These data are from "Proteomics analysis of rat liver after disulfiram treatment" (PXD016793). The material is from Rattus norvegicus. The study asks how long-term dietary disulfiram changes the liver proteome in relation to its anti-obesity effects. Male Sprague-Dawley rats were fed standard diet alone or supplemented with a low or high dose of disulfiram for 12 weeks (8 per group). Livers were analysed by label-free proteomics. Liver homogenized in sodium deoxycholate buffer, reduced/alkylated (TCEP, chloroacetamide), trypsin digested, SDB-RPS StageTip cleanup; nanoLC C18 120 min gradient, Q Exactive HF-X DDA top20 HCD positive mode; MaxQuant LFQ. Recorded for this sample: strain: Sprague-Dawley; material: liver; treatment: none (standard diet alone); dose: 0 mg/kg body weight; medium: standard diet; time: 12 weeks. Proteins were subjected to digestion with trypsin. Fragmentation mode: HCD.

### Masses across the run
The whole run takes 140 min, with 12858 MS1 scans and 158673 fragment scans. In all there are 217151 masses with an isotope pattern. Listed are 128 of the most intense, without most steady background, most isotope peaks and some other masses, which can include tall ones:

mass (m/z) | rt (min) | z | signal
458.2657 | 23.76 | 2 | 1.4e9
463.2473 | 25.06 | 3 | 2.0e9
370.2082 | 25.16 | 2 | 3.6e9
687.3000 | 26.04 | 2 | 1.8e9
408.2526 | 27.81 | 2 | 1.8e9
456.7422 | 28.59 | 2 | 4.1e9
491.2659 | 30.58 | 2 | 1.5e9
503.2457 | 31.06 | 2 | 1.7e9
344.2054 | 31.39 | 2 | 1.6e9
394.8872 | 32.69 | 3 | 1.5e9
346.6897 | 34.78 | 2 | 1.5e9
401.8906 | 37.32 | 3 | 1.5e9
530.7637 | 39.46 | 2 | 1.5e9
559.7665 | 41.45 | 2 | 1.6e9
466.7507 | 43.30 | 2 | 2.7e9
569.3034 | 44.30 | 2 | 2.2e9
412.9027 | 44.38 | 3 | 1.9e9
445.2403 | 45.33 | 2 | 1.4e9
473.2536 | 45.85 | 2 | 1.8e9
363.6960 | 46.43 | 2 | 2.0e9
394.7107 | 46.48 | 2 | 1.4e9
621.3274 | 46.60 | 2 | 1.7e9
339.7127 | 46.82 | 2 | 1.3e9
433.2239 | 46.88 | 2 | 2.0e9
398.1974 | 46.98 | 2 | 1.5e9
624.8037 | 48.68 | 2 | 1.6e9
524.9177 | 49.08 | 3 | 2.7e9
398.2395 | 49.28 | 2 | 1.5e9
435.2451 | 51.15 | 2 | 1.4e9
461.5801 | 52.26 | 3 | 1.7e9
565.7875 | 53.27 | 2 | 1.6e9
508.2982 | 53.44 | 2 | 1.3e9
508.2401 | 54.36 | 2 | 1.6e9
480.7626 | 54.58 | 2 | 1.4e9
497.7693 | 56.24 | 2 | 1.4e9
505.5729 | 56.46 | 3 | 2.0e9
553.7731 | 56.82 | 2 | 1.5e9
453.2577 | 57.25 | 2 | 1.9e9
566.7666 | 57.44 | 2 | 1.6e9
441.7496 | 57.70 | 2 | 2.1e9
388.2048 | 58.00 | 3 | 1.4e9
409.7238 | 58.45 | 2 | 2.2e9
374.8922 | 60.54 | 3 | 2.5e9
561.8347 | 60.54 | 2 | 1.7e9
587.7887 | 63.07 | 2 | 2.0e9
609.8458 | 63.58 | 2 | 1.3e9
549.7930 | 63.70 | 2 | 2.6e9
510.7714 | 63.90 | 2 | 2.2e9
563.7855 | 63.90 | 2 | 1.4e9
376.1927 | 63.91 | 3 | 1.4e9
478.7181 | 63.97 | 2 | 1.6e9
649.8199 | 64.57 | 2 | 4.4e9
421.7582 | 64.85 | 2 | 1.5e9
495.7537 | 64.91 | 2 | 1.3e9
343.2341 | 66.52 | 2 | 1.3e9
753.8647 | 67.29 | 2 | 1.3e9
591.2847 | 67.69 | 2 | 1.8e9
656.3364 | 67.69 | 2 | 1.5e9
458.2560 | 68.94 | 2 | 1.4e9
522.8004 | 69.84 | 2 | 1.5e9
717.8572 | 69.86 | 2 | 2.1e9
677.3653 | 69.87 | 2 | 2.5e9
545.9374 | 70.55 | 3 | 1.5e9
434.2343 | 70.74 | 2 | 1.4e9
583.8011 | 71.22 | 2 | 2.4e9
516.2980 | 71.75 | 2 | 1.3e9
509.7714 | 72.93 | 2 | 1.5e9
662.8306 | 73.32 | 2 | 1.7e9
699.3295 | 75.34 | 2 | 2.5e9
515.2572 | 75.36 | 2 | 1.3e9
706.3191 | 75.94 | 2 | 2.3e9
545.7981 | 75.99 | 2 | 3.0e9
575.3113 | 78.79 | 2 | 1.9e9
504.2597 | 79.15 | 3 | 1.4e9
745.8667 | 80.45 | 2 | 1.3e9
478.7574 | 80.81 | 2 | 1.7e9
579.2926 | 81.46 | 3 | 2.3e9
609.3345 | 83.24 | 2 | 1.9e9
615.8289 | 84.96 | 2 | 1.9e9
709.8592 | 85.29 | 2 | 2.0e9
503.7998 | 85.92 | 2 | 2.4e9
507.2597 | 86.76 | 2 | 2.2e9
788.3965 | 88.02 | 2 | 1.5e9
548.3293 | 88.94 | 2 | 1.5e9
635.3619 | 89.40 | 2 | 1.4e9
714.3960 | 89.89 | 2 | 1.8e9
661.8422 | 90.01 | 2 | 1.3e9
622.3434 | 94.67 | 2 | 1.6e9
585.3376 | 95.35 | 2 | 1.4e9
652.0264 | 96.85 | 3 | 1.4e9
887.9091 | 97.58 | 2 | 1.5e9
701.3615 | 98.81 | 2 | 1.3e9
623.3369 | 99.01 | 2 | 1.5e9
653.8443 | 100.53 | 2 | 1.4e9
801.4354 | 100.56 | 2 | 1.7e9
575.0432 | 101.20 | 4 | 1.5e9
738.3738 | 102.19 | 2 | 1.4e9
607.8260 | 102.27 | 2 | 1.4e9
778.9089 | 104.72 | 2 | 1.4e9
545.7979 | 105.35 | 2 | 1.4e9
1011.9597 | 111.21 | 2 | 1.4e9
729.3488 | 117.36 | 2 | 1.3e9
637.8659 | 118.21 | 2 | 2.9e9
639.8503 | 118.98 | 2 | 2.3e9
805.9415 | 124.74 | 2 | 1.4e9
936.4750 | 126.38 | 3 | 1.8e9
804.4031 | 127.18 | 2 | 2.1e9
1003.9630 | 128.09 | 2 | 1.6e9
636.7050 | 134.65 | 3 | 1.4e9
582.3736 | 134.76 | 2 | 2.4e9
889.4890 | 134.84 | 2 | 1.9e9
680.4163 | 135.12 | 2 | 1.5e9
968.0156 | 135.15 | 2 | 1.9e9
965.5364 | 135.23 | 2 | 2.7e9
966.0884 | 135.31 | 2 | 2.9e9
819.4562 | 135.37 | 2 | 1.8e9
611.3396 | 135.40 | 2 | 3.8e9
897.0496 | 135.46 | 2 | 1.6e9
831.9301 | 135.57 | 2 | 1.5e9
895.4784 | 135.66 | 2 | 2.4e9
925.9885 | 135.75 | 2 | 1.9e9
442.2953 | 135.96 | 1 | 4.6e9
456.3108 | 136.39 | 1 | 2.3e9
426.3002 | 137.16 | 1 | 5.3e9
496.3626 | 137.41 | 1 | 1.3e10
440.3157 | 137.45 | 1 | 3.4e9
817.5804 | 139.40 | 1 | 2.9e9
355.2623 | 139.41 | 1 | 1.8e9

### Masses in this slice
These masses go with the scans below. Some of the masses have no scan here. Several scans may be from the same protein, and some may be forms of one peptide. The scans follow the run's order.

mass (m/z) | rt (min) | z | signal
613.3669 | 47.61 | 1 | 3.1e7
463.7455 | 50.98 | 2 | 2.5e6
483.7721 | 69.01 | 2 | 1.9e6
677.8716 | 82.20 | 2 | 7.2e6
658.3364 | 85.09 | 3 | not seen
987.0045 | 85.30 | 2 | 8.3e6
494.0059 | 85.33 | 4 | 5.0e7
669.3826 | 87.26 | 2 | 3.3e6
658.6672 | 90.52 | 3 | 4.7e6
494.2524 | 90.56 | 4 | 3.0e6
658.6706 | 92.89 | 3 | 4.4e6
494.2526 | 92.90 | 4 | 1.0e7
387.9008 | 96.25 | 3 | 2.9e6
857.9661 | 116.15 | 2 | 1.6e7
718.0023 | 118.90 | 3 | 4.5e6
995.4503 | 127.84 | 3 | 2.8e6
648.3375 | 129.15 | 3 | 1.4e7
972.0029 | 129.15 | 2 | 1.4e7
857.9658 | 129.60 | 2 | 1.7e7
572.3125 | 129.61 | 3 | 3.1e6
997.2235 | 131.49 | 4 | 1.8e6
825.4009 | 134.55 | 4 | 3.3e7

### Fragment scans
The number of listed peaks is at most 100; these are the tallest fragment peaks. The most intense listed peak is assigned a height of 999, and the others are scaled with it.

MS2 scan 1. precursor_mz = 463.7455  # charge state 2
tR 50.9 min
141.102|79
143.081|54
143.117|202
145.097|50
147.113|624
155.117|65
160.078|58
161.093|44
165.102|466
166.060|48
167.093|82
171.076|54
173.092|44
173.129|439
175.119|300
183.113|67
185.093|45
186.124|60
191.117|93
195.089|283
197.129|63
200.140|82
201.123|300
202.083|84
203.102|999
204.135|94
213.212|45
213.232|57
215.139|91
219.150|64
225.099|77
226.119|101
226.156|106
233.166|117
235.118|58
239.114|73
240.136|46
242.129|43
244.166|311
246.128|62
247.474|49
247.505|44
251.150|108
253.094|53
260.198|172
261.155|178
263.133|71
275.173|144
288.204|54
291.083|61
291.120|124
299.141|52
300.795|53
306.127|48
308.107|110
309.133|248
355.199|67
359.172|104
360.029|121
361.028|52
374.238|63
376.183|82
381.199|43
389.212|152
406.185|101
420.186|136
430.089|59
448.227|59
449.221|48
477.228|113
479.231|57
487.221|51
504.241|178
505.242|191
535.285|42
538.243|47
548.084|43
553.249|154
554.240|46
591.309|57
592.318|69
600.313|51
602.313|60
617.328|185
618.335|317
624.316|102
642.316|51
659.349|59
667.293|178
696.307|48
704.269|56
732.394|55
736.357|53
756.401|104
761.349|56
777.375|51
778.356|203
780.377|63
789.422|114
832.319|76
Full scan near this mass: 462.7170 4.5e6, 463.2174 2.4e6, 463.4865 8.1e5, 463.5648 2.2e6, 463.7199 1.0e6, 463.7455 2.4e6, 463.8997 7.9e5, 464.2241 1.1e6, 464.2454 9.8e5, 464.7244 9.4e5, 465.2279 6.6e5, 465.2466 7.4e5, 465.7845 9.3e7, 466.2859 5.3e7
Peak identities: y1 147.113, y2 260.198, y3 374.238, y4²⁺ 261.155, y6 732.394, y7 789.422, b2 195.089, b3 309.133, b4 406.185, b5 553.249, b6 667.293, b7 780.377, b3-H2O 291.120, a2 167.093, internal-NPF 359.172
Leading candidate: HGNPFNLK
Reliability: 0.99

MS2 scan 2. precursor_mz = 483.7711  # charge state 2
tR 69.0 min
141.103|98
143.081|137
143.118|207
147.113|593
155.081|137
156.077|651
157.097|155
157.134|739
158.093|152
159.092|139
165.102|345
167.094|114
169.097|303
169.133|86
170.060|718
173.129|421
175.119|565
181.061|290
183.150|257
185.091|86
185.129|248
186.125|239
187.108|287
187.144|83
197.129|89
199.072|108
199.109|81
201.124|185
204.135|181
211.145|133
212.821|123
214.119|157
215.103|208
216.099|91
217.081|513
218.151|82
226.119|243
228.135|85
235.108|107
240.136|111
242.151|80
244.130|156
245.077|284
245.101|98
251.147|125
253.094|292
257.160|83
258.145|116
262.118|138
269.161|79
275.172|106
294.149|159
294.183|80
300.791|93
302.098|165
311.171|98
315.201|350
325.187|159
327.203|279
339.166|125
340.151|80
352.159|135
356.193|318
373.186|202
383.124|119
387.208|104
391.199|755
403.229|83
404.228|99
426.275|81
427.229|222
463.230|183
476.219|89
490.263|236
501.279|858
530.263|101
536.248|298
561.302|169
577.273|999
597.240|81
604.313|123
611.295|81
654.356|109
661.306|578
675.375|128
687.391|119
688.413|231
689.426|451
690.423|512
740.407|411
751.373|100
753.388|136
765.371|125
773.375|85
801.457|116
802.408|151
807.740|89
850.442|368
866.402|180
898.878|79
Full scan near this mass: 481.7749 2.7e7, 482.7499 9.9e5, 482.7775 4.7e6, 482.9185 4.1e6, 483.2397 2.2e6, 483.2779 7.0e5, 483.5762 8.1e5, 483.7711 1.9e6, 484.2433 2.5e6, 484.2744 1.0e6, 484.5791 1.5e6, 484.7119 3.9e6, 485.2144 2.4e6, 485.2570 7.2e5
Peak identities: y1 156.077, y2 269.161, y3 356.193, y4²⁺ 214.119, y6 654.356, b2 185.129, b4 427.229, a2 157.134
Leading candidate: AIQNLASIH
Reliability: 0.85

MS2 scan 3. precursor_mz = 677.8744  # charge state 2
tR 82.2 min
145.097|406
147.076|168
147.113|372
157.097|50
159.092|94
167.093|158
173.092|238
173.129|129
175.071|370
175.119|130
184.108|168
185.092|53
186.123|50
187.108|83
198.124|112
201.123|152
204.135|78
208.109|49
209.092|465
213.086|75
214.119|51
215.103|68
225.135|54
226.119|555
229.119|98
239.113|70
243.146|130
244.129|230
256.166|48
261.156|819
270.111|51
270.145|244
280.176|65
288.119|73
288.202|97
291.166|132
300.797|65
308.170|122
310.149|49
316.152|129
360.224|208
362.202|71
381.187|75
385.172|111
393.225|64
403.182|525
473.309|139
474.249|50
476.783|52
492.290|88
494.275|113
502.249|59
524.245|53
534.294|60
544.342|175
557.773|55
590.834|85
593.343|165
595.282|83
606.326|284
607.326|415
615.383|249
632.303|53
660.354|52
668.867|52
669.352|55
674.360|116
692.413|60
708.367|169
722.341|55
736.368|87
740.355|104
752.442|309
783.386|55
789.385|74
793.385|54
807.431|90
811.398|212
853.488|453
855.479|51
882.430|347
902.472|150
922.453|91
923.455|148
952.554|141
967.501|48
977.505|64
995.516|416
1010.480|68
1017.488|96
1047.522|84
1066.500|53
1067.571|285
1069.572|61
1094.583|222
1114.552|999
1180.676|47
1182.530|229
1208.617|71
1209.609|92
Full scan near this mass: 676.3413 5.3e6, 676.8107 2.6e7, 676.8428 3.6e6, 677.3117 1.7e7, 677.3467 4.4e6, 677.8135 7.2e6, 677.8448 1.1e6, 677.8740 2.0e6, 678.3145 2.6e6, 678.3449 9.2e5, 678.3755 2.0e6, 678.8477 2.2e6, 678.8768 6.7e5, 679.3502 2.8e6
Peak identities: y1 147.113, y2 261.156, y3 360.224, y4 473.309, y5 544.342, y6 615.383, y7 752.442, y8 853.488, y9 952.554, y9²⁺ 476.783, y10²⁺ 534.294, y11 1180.676, y11²⁺ 590.834, b2 175.071, b4 403.182, b5 502.249, b7 740.355, b8 811.398, b9 882.430, b10 995.516, b11 1094.583, b12 1208.617, y2-H2O 243.146, y2-NH3 244.129, b3-H2O 270.145, b4-H2O 385.172, b7-H2O 722.341, b8-H2O 793.385, b10-H2O 977.505, a2 147.076, p-H2O²⁺ 668.867, p-NH3²⁺ 669.352, internal-SL-CO 173.129, internal-VN-CO 186.123, internal-DV-CO 187.108, internal-SL 201.123, internal-VN 214.119, internal-DV 215.103, internal-LD 229.119, internal-TH 239.113, internal-AAL 256.166, internal-THA 310.149, internal-SLD 316.152, internal-THAA 381.187, internal-HAAL 393.225
Leading candidate: SSLDVTHAALVNK
Reliability: 0.90

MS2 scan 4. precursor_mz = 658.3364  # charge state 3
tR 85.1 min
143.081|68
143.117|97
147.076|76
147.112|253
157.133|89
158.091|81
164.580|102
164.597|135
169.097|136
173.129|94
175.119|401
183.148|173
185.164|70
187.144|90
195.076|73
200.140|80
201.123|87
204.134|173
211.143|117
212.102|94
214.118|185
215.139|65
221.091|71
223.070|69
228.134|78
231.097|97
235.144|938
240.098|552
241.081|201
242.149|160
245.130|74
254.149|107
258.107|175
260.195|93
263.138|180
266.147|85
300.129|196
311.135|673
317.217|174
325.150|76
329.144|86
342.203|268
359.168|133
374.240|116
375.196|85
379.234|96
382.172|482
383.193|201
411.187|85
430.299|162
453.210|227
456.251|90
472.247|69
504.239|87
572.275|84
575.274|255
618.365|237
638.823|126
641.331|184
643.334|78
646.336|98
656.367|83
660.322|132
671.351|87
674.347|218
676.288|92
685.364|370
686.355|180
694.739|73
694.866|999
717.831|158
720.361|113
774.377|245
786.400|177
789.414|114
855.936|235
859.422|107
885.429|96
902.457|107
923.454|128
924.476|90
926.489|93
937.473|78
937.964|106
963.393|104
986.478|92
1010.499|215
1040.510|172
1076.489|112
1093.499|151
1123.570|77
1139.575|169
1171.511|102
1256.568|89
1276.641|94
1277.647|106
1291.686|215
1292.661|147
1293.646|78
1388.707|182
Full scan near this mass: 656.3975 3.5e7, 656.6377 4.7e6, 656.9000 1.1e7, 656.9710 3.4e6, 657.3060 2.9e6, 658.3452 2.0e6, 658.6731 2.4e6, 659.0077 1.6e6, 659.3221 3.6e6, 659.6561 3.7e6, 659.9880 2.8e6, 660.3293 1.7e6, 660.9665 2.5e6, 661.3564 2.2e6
Against scan 1, the neutral mass is about 1046.51 Da heavier. Shared peaks include scan 1's y1, y2, y3 and y7.
Peak identities: y1 147.112, y2 260.195, y3 374.240, y5 618.365, y7 789.414, y8 926.489, y9 1040.510, y10 1139.575, y11 1276.641, y11²⁺ 638.823, y12²⁺ 720.361, y15²⁺ 855.936, y16²⁺ 937.473, b2 263.138, b2-H2O 245.130, a2 235.144, y11+i 1277.647
Leading candidate: VYGTIYHVNHGNPFNLK
Reliability: 0.99

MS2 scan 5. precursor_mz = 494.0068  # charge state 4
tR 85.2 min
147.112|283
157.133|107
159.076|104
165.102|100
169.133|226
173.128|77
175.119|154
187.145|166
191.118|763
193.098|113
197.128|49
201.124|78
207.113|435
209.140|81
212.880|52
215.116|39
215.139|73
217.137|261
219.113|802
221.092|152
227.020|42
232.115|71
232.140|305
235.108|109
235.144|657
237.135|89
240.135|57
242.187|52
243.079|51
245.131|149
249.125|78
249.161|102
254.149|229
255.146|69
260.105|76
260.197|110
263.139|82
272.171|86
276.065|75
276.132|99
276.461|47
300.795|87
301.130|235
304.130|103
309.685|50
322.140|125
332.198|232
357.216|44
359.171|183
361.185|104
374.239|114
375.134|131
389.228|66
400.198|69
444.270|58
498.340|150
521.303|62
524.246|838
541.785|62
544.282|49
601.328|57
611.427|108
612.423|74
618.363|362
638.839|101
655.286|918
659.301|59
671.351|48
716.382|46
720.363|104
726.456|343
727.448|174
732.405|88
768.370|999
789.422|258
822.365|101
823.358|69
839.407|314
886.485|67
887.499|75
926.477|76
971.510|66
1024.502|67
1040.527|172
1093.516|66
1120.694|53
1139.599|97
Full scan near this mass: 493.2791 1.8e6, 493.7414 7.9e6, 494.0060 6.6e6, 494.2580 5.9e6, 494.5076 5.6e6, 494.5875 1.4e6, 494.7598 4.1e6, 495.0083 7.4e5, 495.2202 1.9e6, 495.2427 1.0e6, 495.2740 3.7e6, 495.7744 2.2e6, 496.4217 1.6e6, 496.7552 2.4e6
The same neutral mass as scan 4, at another charge and at about the same time. The peaks in common include scan 4's y3, y5, y7, y8, y9, y10, y11²⁺ and y12²⁺.
Peak identities: y1 147.112, y2 260.197, y3 374.239, y4 521.303, y5 618.363, y5²⁺ 309.685, y6 732.405, y7 789.422, y8 926.477, y9 1040.527, y10 1139.599, y11²⁺ 638.839, y12²⁺ 720.363, b2 263.139, y2-H2O 242.187, y3-NH3 357.216, y5-NH3 601.328, b2-H2O 245.131, a2 235.144
Leading candidate: VYGTIYHVNHGNPFNLK
Reliability: 0.99

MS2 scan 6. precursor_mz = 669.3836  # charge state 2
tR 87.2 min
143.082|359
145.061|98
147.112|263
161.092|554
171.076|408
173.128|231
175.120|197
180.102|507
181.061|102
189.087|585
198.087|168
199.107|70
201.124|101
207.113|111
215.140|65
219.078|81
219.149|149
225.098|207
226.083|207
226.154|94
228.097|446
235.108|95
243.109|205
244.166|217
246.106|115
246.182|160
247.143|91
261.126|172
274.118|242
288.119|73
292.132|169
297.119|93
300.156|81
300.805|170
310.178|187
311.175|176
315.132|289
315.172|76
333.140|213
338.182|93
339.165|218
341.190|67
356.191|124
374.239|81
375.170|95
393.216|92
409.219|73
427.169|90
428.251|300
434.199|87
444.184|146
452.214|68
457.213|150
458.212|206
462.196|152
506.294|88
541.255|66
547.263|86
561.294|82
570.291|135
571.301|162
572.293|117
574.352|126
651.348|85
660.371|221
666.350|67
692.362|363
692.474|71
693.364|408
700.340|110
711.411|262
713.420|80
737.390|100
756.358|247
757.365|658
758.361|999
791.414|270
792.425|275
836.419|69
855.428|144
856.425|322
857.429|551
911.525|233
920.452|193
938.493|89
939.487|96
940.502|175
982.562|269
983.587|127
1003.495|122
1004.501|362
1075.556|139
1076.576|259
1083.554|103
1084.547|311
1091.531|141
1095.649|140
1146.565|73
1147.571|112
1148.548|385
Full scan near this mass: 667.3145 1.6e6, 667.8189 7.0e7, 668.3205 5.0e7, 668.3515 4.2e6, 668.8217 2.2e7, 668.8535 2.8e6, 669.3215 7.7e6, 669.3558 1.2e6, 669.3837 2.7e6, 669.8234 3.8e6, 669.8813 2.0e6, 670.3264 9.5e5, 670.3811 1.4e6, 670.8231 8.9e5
Peak identities: y1 147.112, y2 246.182, y3 374.239, y5 574.352, y6 711.411, y8 911.525, y9 982.562, y10 1095.649, b2 243.109, b3 356.191, b2-H2O 225.098, b2-NH3 226.083, b3-H2O 338.182, b3-NH3 339.165, b4-H2O 409.219, b10-NH3 1075.556, p-H2O²⁺ 660.371
Leading candidate: QNLASIHSLQVK
Reliability: 0.99

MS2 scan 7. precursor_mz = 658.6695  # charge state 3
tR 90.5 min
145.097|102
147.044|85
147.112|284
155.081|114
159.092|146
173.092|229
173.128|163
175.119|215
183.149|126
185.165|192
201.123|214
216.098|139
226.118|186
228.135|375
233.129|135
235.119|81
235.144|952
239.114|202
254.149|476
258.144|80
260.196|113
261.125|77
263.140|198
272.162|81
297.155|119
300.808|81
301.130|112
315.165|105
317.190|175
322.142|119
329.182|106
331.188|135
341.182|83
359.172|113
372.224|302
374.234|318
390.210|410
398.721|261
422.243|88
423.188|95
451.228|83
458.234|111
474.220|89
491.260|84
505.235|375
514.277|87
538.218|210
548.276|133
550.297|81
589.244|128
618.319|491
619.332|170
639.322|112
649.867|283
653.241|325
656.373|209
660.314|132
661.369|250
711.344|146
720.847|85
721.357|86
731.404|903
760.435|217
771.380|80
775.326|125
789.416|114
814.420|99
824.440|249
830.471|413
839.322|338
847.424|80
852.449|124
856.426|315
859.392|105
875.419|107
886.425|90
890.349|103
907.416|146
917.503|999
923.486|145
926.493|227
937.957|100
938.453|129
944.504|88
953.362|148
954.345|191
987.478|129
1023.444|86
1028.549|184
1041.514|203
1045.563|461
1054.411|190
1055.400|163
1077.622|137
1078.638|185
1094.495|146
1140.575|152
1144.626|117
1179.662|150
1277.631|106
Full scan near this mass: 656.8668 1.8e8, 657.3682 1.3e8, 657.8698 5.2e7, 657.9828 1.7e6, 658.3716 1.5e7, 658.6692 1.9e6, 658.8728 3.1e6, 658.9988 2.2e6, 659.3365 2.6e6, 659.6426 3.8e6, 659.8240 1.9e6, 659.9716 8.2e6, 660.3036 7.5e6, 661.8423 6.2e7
Against scan 5, this peptide measures about 0.99 Da heavier. The peaks in common include scan 5's b2, y1, y2, y3, y7 and y8. Moved by the same mass, divided by the ion's charge: scan 5's y9 to 1041.514, y10 to 1140.575, y11²⁺ to 639.322, y12²⁺ to 720.847.
Peak identities: y1 147.112, y2 260.196, y3 374.234, y7 789.416, y8 926.493, y9 1041.514, y10 1140.575, y11 1277.631, y11²⁺ 639.322, y12²⁺ 720.847, y15²⁺ 856.426, y16²⁺ 937.957, b2 263.140, y15-H2O²⁺ 847.424, b8-H2O²⁺ 458.234, a2 235.144, y16²⁺+i 938.453
Leading candidate: VYGTIYHVN[+0.9840]HGNPFNLK
Reliability: 0.95

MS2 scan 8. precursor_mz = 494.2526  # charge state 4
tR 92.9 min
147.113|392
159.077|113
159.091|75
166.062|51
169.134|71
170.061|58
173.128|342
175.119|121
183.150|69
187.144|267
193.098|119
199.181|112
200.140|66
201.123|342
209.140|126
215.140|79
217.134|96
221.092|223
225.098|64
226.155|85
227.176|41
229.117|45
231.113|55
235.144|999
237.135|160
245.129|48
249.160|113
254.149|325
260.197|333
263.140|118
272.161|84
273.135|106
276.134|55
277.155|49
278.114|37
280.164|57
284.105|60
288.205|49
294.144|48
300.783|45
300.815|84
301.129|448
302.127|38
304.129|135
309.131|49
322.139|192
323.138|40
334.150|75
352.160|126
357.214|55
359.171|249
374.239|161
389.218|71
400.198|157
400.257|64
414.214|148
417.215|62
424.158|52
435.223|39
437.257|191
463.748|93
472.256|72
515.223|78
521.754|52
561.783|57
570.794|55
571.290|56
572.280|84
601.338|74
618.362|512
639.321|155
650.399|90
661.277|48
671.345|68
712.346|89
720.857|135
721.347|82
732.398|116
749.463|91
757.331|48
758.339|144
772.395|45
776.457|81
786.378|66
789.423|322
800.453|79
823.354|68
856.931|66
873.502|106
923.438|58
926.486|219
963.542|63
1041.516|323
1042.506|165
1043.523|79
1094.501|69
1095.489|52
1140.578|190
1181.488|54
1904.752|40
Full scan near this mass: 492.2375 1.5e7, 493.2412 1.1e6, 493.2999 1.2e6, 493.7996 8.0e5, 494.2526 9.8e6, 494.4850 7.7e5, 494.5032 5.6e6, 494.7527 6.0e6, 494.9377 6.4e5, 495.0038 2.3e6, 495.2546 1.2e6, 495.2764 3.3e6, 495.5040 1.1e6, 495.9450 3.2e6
The same neutral mass as scan 7, in a different charge state, but 2 min later. The peaks in common include scan 7's y2, y3, y7, y8, y9, y10, y11²⁺ and y12²⁺.
Peak identities: y1 147.113, y2 260.197, y3 374.239, y5 618.362, y6 732.398, y7 789.423, y8 926.486, y8²⁺ 463.748, y9 1041.516, y10 1140.578, y10²⁺ 570.794, y11²⁺ 639.321, y12²⁺ 720.857, y15³⁺ 571.290, b2 263.140, b15³⁺ 572.280, y3-NH3 357.214, y5-NH3 601.338, y7-NH3 772.395, y12-NH3²⁺ 712.346, b2-H2O 245.129, a2 235.144, internal-GTI-H2O 254.149, internal-GTI 272.161, internal-YGT-H2O 304.129, internal-HGN 309.131, internal-YGT 322.139, internal-HVN[+0.9840] 352.160, internal-NPF 359.171, internal-YHV 400.198, internal-IYH 414.214, internal-N[+0.9840]HGN 424.158, internal-YGTI 435.223, internal-PFNL 472.256, internal-YHVN[+0.9840] 515.223
Leading candidate: VYGTIYHVN[+0.9840]HGNPFNLK
Reliability: 0.99

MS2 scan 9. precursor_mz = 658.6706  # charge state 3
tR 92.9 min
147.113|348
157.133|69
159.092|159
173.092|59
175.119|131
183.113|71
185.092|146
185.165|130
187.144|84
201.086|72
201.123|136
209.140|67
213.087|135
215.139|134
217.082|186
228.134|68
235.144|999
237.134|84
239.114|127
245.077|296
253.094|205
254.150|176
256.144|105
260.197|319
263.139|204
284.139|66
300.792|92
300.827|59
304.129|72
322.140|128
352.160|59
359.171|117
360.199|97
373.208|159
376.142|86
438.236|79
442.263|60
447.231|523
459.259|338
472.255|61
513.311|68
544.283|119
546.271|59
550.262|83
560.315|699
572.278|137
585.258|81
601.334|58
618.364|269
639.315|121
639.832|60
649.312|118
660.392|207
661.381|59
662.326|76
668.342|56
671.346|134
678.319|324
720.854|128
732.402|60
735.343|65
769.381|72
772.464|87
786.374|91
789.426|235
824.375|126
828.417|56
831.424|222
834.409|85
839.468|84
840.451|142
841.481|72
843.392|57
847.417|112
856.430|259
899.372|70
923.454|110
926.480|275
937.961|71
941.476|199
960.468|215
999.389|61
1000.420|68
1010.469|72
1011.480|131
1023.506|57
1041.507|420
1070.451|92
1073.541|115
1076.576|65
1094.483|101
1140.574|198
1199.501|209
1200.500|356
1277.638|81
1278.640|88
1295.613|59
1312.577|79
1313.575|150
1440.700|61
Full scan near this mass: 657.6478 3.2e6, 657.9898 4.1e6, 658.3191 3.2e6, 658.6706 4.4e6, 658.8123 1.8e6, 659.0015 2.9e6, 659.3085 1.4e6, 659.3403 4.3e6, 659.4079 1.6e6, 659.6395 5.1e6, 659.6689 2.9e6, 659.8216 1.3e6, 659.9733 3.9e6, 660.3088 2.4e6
The same precursor as scan 7, but 2 min later. Recurring here: scan 7's y8, y9, y10, y11, y11²⁺, y12²⁺, y15²⁺ and y16²⁺.
Peak identities: y1 147.113, y2 260.197, y5 618.364, y6 732.402, y7 789.426, y8 926.480, y9 1041.507, y10 1140.574, y11 1277.638, y11²⁺ 639.315, y12 1440.700, y12²⁺ 720.854, y15²⁺ 856.430, y16²⁺ 937.961, b2 263.139, b7 834.409, y5-NH3 601.334, y15-H2O²⁺ 847.417, a2 235.144, internal-YGT-H2O 304.129, internal-YGT 322.140, internal-HVN[+0.9840] 352.160, internal-NPF 359.171, internal-PFNL 472.255, y11+i 1278.640
Leading candidate: VYGTIYHVN[+0.9840]HGNPFNLK
Reliability: 0.99

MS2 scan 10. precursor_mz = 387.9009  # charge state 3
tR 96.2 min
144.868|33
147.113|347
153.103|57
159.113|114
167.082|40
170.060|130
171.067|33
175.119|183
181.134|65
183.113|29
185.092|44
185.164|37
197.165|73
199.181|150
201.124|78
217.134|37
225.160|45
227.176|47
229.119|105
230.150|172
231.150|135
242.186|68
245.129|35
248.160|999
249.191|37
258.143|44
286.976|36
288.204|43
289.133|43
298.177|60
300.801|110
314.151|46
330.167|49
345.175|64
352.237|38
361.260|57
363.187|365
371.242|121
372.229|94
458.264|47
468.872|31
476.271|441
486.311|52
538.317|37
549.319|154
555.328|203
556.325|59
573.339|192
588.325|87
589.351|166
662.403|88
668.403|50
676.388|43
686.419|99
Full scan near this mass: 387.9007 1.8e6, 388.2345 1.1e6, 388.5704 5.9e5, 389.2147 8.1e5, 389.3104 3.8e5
Peak identities: y1 147.113, y2 248.160, y3 363.187, y4 476.271, y5 589.351, y6 676.388, b2 242.186, b4 486.311, b5 573.339, b6 686.419, y2-H2O 230.150, y3-H2O 345.175, y4-H2O 458.264, b2-NH3 225.160, b3-H2O 371.242, b3-NH3 372.229, b5-H2O 555.328, a3 361.260, internal-PS-H2O 167.082, internal-SL-H2O 183.113, internal-PS 185.092, internal-LL-CO 199.181, internal-SL 201.124, internal-FP-CO 217.134, internal-LL 227.176, internal-LD 229.119, internal-FP 245.129, internal-PSL 298.177, internal-LDT 330.167
Leading candidate: KLFPSLLDTK
Reliability: 0.99

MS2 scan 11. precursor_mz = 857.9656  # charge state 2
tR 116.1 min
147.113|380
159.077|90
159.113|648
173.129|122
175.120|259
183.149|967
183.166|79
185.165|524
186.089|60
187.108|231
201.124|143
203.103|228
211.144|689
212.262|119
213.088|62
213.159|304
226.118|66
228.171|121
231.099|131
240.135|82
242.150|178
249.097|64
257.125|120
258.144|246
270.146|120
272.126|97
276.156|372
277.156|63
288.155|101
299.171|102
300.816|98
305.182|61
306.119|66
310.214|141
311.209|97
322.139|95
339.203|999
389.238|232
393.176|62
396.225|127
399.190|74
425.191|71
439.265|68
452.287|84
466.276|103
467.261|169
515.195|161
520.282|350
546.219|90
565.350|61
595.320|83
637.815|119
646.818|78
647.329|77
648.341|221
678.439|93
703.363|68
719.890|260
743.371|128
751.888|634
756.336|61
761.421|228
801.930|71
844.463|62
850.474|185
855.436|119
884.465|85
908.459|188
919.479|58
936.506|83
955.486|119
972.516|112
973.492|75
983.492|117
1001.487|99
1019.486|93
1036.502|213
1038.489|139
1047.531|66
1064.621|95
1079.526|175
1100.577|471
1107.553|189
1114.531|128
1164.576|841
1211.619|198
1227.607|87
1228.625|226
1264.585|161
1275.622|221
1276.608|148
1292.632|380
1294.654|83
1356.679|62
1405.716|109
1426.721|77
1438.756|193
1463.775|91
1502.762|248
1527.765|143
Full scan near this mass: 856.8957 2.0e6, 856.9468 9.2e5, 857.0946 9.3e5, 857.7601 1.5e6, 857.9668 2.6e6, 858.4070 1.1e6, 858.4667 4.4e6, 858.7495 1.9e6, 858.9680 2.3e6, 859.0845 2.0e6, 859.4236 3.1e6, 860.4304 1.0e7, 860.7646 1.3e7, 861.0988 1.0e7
Peak identities: y1 147.113, y2 276.156, y3 389.238, y4 520.282, y5 648.341, y6 761.421, y7 908.459, y9 1107.553, y10 1164.576, y11 1292.632, y11²⁺ 646.818, y12 1405.716, y12²⁺ 703.363, y13 1502.762, y13²⁺ 751.888, b2 213.159, b3 310.214, y2-H2O 258.144, y7-CH4SO 844.463, y8-CH4SO 972.516, y8-NH3 1019.486, y10-CH4SO 1100.577, y11-H2O²⁺ 637.815, y13-CH4SO²⁺ 719.890, y13-NH3²⁺ 743.371, b9-H2O 936.506, a2 185.165, internal-QGA 257.125, internal-LQG 299.171, internal-PLQ 339.203, internal-PLQG 396.225, internal-PLQGA 467.261, internal-PLQGAQ 595.320
Leading candidate: IVPLQGAQM[+15.9949]LQMLEK
Reliability: 0.99

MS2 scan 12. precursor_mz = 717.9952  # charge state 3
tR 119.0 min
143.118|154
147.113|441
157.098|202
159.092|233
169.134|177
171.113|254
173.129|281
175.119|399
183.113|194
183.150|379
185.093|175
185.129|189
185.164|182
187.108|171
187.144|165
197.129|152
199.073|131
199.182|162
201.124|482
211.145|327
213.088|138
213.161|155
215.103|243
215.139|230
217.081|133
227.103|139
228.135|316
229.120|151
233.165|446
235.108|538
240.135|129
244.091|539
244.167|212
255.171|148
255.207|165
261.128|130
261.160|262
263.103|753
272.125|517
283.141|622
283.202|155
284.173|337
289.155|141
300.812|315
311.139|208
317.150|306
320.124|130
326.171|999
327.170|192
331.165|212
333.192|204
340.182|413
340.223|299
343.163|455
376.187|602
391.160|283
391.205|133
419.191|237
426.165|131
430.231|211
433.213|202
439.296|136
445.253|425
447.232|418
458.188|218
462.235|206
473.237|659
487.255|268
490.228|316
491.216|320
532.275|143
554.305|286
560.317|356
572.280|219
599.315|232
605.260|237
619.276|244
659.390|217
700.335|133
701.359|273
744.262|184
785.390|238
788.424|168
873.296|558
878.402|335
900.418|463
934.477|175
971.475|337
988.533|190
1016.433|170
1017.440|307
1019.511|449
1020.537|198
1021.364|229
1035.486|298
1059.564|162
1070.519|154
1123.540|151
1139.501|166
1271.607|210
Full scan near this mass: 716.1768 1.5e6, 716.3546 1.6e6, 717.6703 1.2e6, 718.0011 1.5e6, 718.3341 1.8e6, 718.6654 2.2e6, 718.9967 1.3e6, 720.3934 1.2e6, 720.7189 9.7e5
Peak identities: y1 147.113, y2 333.192, y3 447.232, y4 560.317, y5 659.390, y6 788.424, y9 1019.511, b2 213.088, b6 744.262, b7 873.296, y8-NH3²⁺ 473.237, a2 185.093, imm W 159.092
Leading candidate: DPENC[+57.0215]QEFLGSSEVINWK
Reliability: 0.99

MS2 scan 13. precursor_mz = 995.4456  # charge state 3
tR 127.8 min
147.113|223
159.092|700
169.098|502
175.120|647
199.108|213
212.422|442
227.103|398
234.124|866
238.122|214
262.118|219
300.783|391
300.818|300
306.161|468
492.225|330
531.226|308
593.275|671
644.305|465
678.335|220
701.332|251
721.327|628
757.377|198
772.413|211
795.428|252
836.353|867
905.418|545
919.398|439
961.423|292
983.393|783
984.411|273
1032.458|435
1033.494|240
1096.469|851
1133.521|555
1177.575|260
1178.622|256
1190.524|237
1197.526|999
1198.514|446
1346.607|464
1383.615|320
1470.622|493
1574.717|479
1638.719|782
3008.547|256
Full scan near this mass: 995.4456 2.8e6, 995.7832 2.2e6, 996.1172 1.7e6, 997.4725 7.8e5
Peak identities: y1 175.120, y2 306.161, y4 492.225, y5 593.275, y6 721.327, y7 836.353, y8 983.393, y9 1096.469, y10 1197.526, y11 1383.615, y12 1470.622, y14 1638.719, b2 262.118, b8 905.418, b13 1346.607, y8-CH4SO 919.398, y10-CH4SO 1133.521, a2 234.124, internal-PA 169.098, internal-TP 199.108, internal-PE 227.103, internal-PSSC[+57.0215]V 531.226, internal-PSSC[+57.0215]VL 644.305, imm W 159.092
Leading candidate: NFPSSC[+57.0215]VLGPEGTPASWTLM[+15.9949]DQTGEMR
Reliability: 0.99

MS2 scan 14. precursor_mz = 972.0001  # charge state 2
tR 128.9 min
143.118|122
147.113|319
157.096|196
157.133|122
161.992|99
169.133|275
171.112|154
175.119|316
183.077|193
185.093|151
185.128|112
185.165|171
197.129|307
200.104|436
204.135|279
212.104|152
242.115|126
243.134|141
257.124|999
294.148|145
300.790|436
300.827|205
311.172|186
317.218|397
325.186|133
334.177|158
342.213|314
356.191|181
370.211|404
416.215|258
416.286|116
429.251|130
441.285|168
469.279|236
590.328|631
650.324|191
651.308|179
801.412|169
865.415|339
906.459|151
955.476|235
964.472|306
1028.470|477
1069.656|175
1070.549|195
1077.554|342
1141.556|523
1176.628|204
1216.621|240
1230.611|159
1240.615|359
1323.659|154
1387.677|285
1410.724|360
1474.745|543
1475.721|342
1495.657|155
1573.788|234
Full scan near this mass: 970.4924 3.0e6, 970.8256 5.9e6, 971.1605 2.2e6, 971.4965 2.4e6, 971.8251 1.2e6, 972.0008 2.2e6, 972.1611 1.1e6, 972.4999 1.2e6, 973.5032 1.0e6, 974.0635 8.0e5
Peak identities: y1 147.113, y2 294.148, y5 650.324, y7 865.415, y8 1028.470, y9 1141.556, y10 1240.615, y11 1387.677, y12 1474.745, y13 1573.788, b2 200.104, b3 257.124, b4 370.211, b5 469.279, y7-CH4SO 801.412, y8-CH4SO 964.472, y9-CH4SO 1077.554, y10-CH4SO 1176.628, y12-CH4SO 1410.724, b2-NH3 183.077, a4 342.213, a5 441.285, internal-VSF 334.177
Leading candidate: AQGLVSFVIYSQDQIM[+15.9949]K
Reliability: 0.99

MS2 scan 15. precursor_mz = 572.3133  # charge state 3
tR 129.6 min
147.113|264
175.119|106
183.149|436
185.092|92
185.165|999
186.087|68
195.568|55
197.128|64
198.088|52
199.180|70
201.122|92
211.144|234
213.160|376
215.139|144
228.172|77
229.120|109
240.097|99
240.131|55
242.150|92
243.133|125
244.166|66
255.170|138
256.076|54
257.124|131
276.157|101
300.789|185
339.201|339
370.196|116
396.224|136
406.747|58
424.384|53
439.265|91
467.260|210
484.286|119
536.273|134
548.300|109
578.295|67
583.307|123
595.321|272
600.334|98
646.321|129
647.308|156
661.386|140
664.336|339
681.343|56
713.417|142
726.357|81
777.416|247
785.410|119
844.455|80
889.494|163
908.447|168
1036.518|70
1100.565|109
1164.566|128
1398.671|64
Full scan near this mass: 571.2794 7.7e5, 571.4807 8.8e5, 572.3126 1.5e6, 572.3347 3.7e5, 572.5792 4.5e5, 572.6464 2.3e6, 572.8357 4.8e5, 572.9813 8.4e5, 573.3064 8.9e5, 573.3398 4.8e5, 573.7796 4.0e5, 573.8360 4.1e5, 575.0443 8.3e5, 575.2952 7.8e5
Same neutral mass as scan 11, at another charge, but 13 min later. A modification may sit on another residue here, which would move the fragments between the two sites. Recurring here: that scan's b2, y1, y2, y7 and y10.
Peak identities: y1 147.113, y2 276.157, y4 536.273, y5 664.336, y6 777.416, y7 908.447, y8 1036.518, y10 1164.566, b2 213.160, y5-CH4SO 600.334, y5-H2O 646.321, y5-NH3 647.308, y6-CH4SO 713.417, y7-CH4SO 844.455, a2 185.165, internal-QGA 257.124, internal-PLQ 339.201, internal-PLQG 396.224, internal-PLQGA 467.260, internal-PLQGAQ 595.321
Leading candidate: IVPLQGAQMLQM[+15.9949]LEK
Reliability: 0.99

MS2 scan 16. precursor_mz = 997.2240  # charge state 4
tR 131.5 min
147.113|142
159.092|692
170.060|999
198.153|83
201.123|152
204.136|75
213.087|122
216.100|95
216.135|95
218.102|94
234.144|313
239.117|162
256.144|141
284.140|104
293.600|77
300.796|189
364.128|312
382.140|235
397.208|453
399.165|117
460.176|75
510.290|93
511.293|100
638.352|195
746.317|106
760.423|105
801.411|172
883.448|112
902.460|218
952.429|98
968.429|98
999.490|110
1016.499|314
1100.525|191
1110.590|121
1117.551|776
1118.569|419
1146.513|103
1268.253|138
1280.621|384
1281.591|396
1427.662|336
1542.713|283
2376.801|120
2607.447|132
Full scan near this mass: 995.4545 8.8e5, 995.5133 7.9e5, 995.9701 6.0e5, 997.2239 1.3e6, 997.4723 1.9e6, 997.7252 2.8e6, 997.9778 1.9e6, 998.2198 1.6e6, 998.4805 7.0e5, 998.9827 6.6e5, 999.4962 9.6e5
Peak identities: y1 147.113, y2 234.144, y3 397.208, y4 510.290, y5 638.352, y6 801.411, y7 902.460, y8 1016.499, y9 1117.551, y10 1280.621, y11 1427.662, y12 1542.713, b2 284.140, b3 399.165, y2-H2O 216.135, y8-NH3 999.490, y9-NH3 1100.525, a2 256.144, internal-TV 201.123, internal-PD 213.087, internal-NT 216.100, imm W 159.092
Leading candidate: WPDFNTVVVRPQEQEM[+15.9949]KDDLDFYTNTYQIYSK
Reliability: 0.90

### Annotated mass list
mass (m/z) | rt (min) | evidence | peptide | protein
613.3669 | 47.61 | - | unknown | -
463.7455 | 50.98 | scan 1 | HGNPFNLK | Glyat
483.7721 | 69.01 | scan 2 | AIQNLASIH | Glyat
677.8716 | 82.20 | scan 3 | SSLDVTHAALVNK | Glyat
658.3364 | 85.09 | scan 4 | VYGTIYHVNHGNPFNLK | Glyat
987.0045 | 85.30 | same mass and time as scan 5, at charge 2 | VYGTIYHVNHGNPFNLK | Glyat
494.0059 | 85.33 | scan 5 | VYGTIYHVNHGNPFNLK | Glyat
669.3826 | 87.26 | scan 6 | QNLASIHSLQVK | Glyat
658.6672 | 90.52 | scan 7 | VYGTIYHVN[+0.9840]HGNPFNLK | Glyat
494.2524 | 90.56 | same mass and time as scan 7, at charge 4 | VYGTIYHVN[+0.9840]HGNPFNLK | Glyat
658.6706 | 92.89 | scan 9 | VYGTIYHVN[+0.9840]HGNPFNLK | Glyat
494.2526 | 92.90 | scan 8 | VYGTIYHVN[+0.9840]HGNPFNLK | Glyat
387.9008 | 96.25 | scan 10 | KLFPSLLDTK | Glyat
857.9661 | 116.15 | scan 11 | IVPLQGAQM[+15.9949]LQMLEK | Glyat
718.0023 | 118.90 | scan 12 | DPENC[+57.0215]QEFLGSSEVINWK | Glyat
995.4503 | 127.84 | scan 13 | NFPSSC[+57.0215]VLGPEGTPASWTLM[+15.9949]DQTGEMR | Glyat
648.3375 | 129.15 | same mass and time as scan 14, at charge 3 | AQGLVSFVIYSQDQIM[+15.9949]K | Glyat
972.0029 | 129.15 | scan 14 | AQGLVSFVIYSQDQIM[+15.9949]K | Glyat
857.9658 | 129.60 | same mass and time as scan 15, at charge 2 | IVPLQGAQMLQM[+15.9949]LEK | Glyat
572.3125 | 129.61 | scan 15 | IVPLQGAQMLQM[+15.9949]LEK | Glyat
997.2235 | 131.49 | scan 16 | WPDFNTVVVRPQEQEM[+15.9949]KDDLDFYTNTYQIYSK | Glyat
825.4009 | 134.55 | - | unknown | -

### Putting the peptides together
- Scans 1, 2, 3, 4, 5, 6, 7, 8, 9, 10, 11, 12, 13, 14, 15 and 16: 11 peptides of Glycine N-acyltransferase (Glyat, Q5PQT3). These scans cover residues 2-16, 28-44, 50-99, 114-127, 142-151, 171-183, 203-229 and 239-255 of its 296 residues.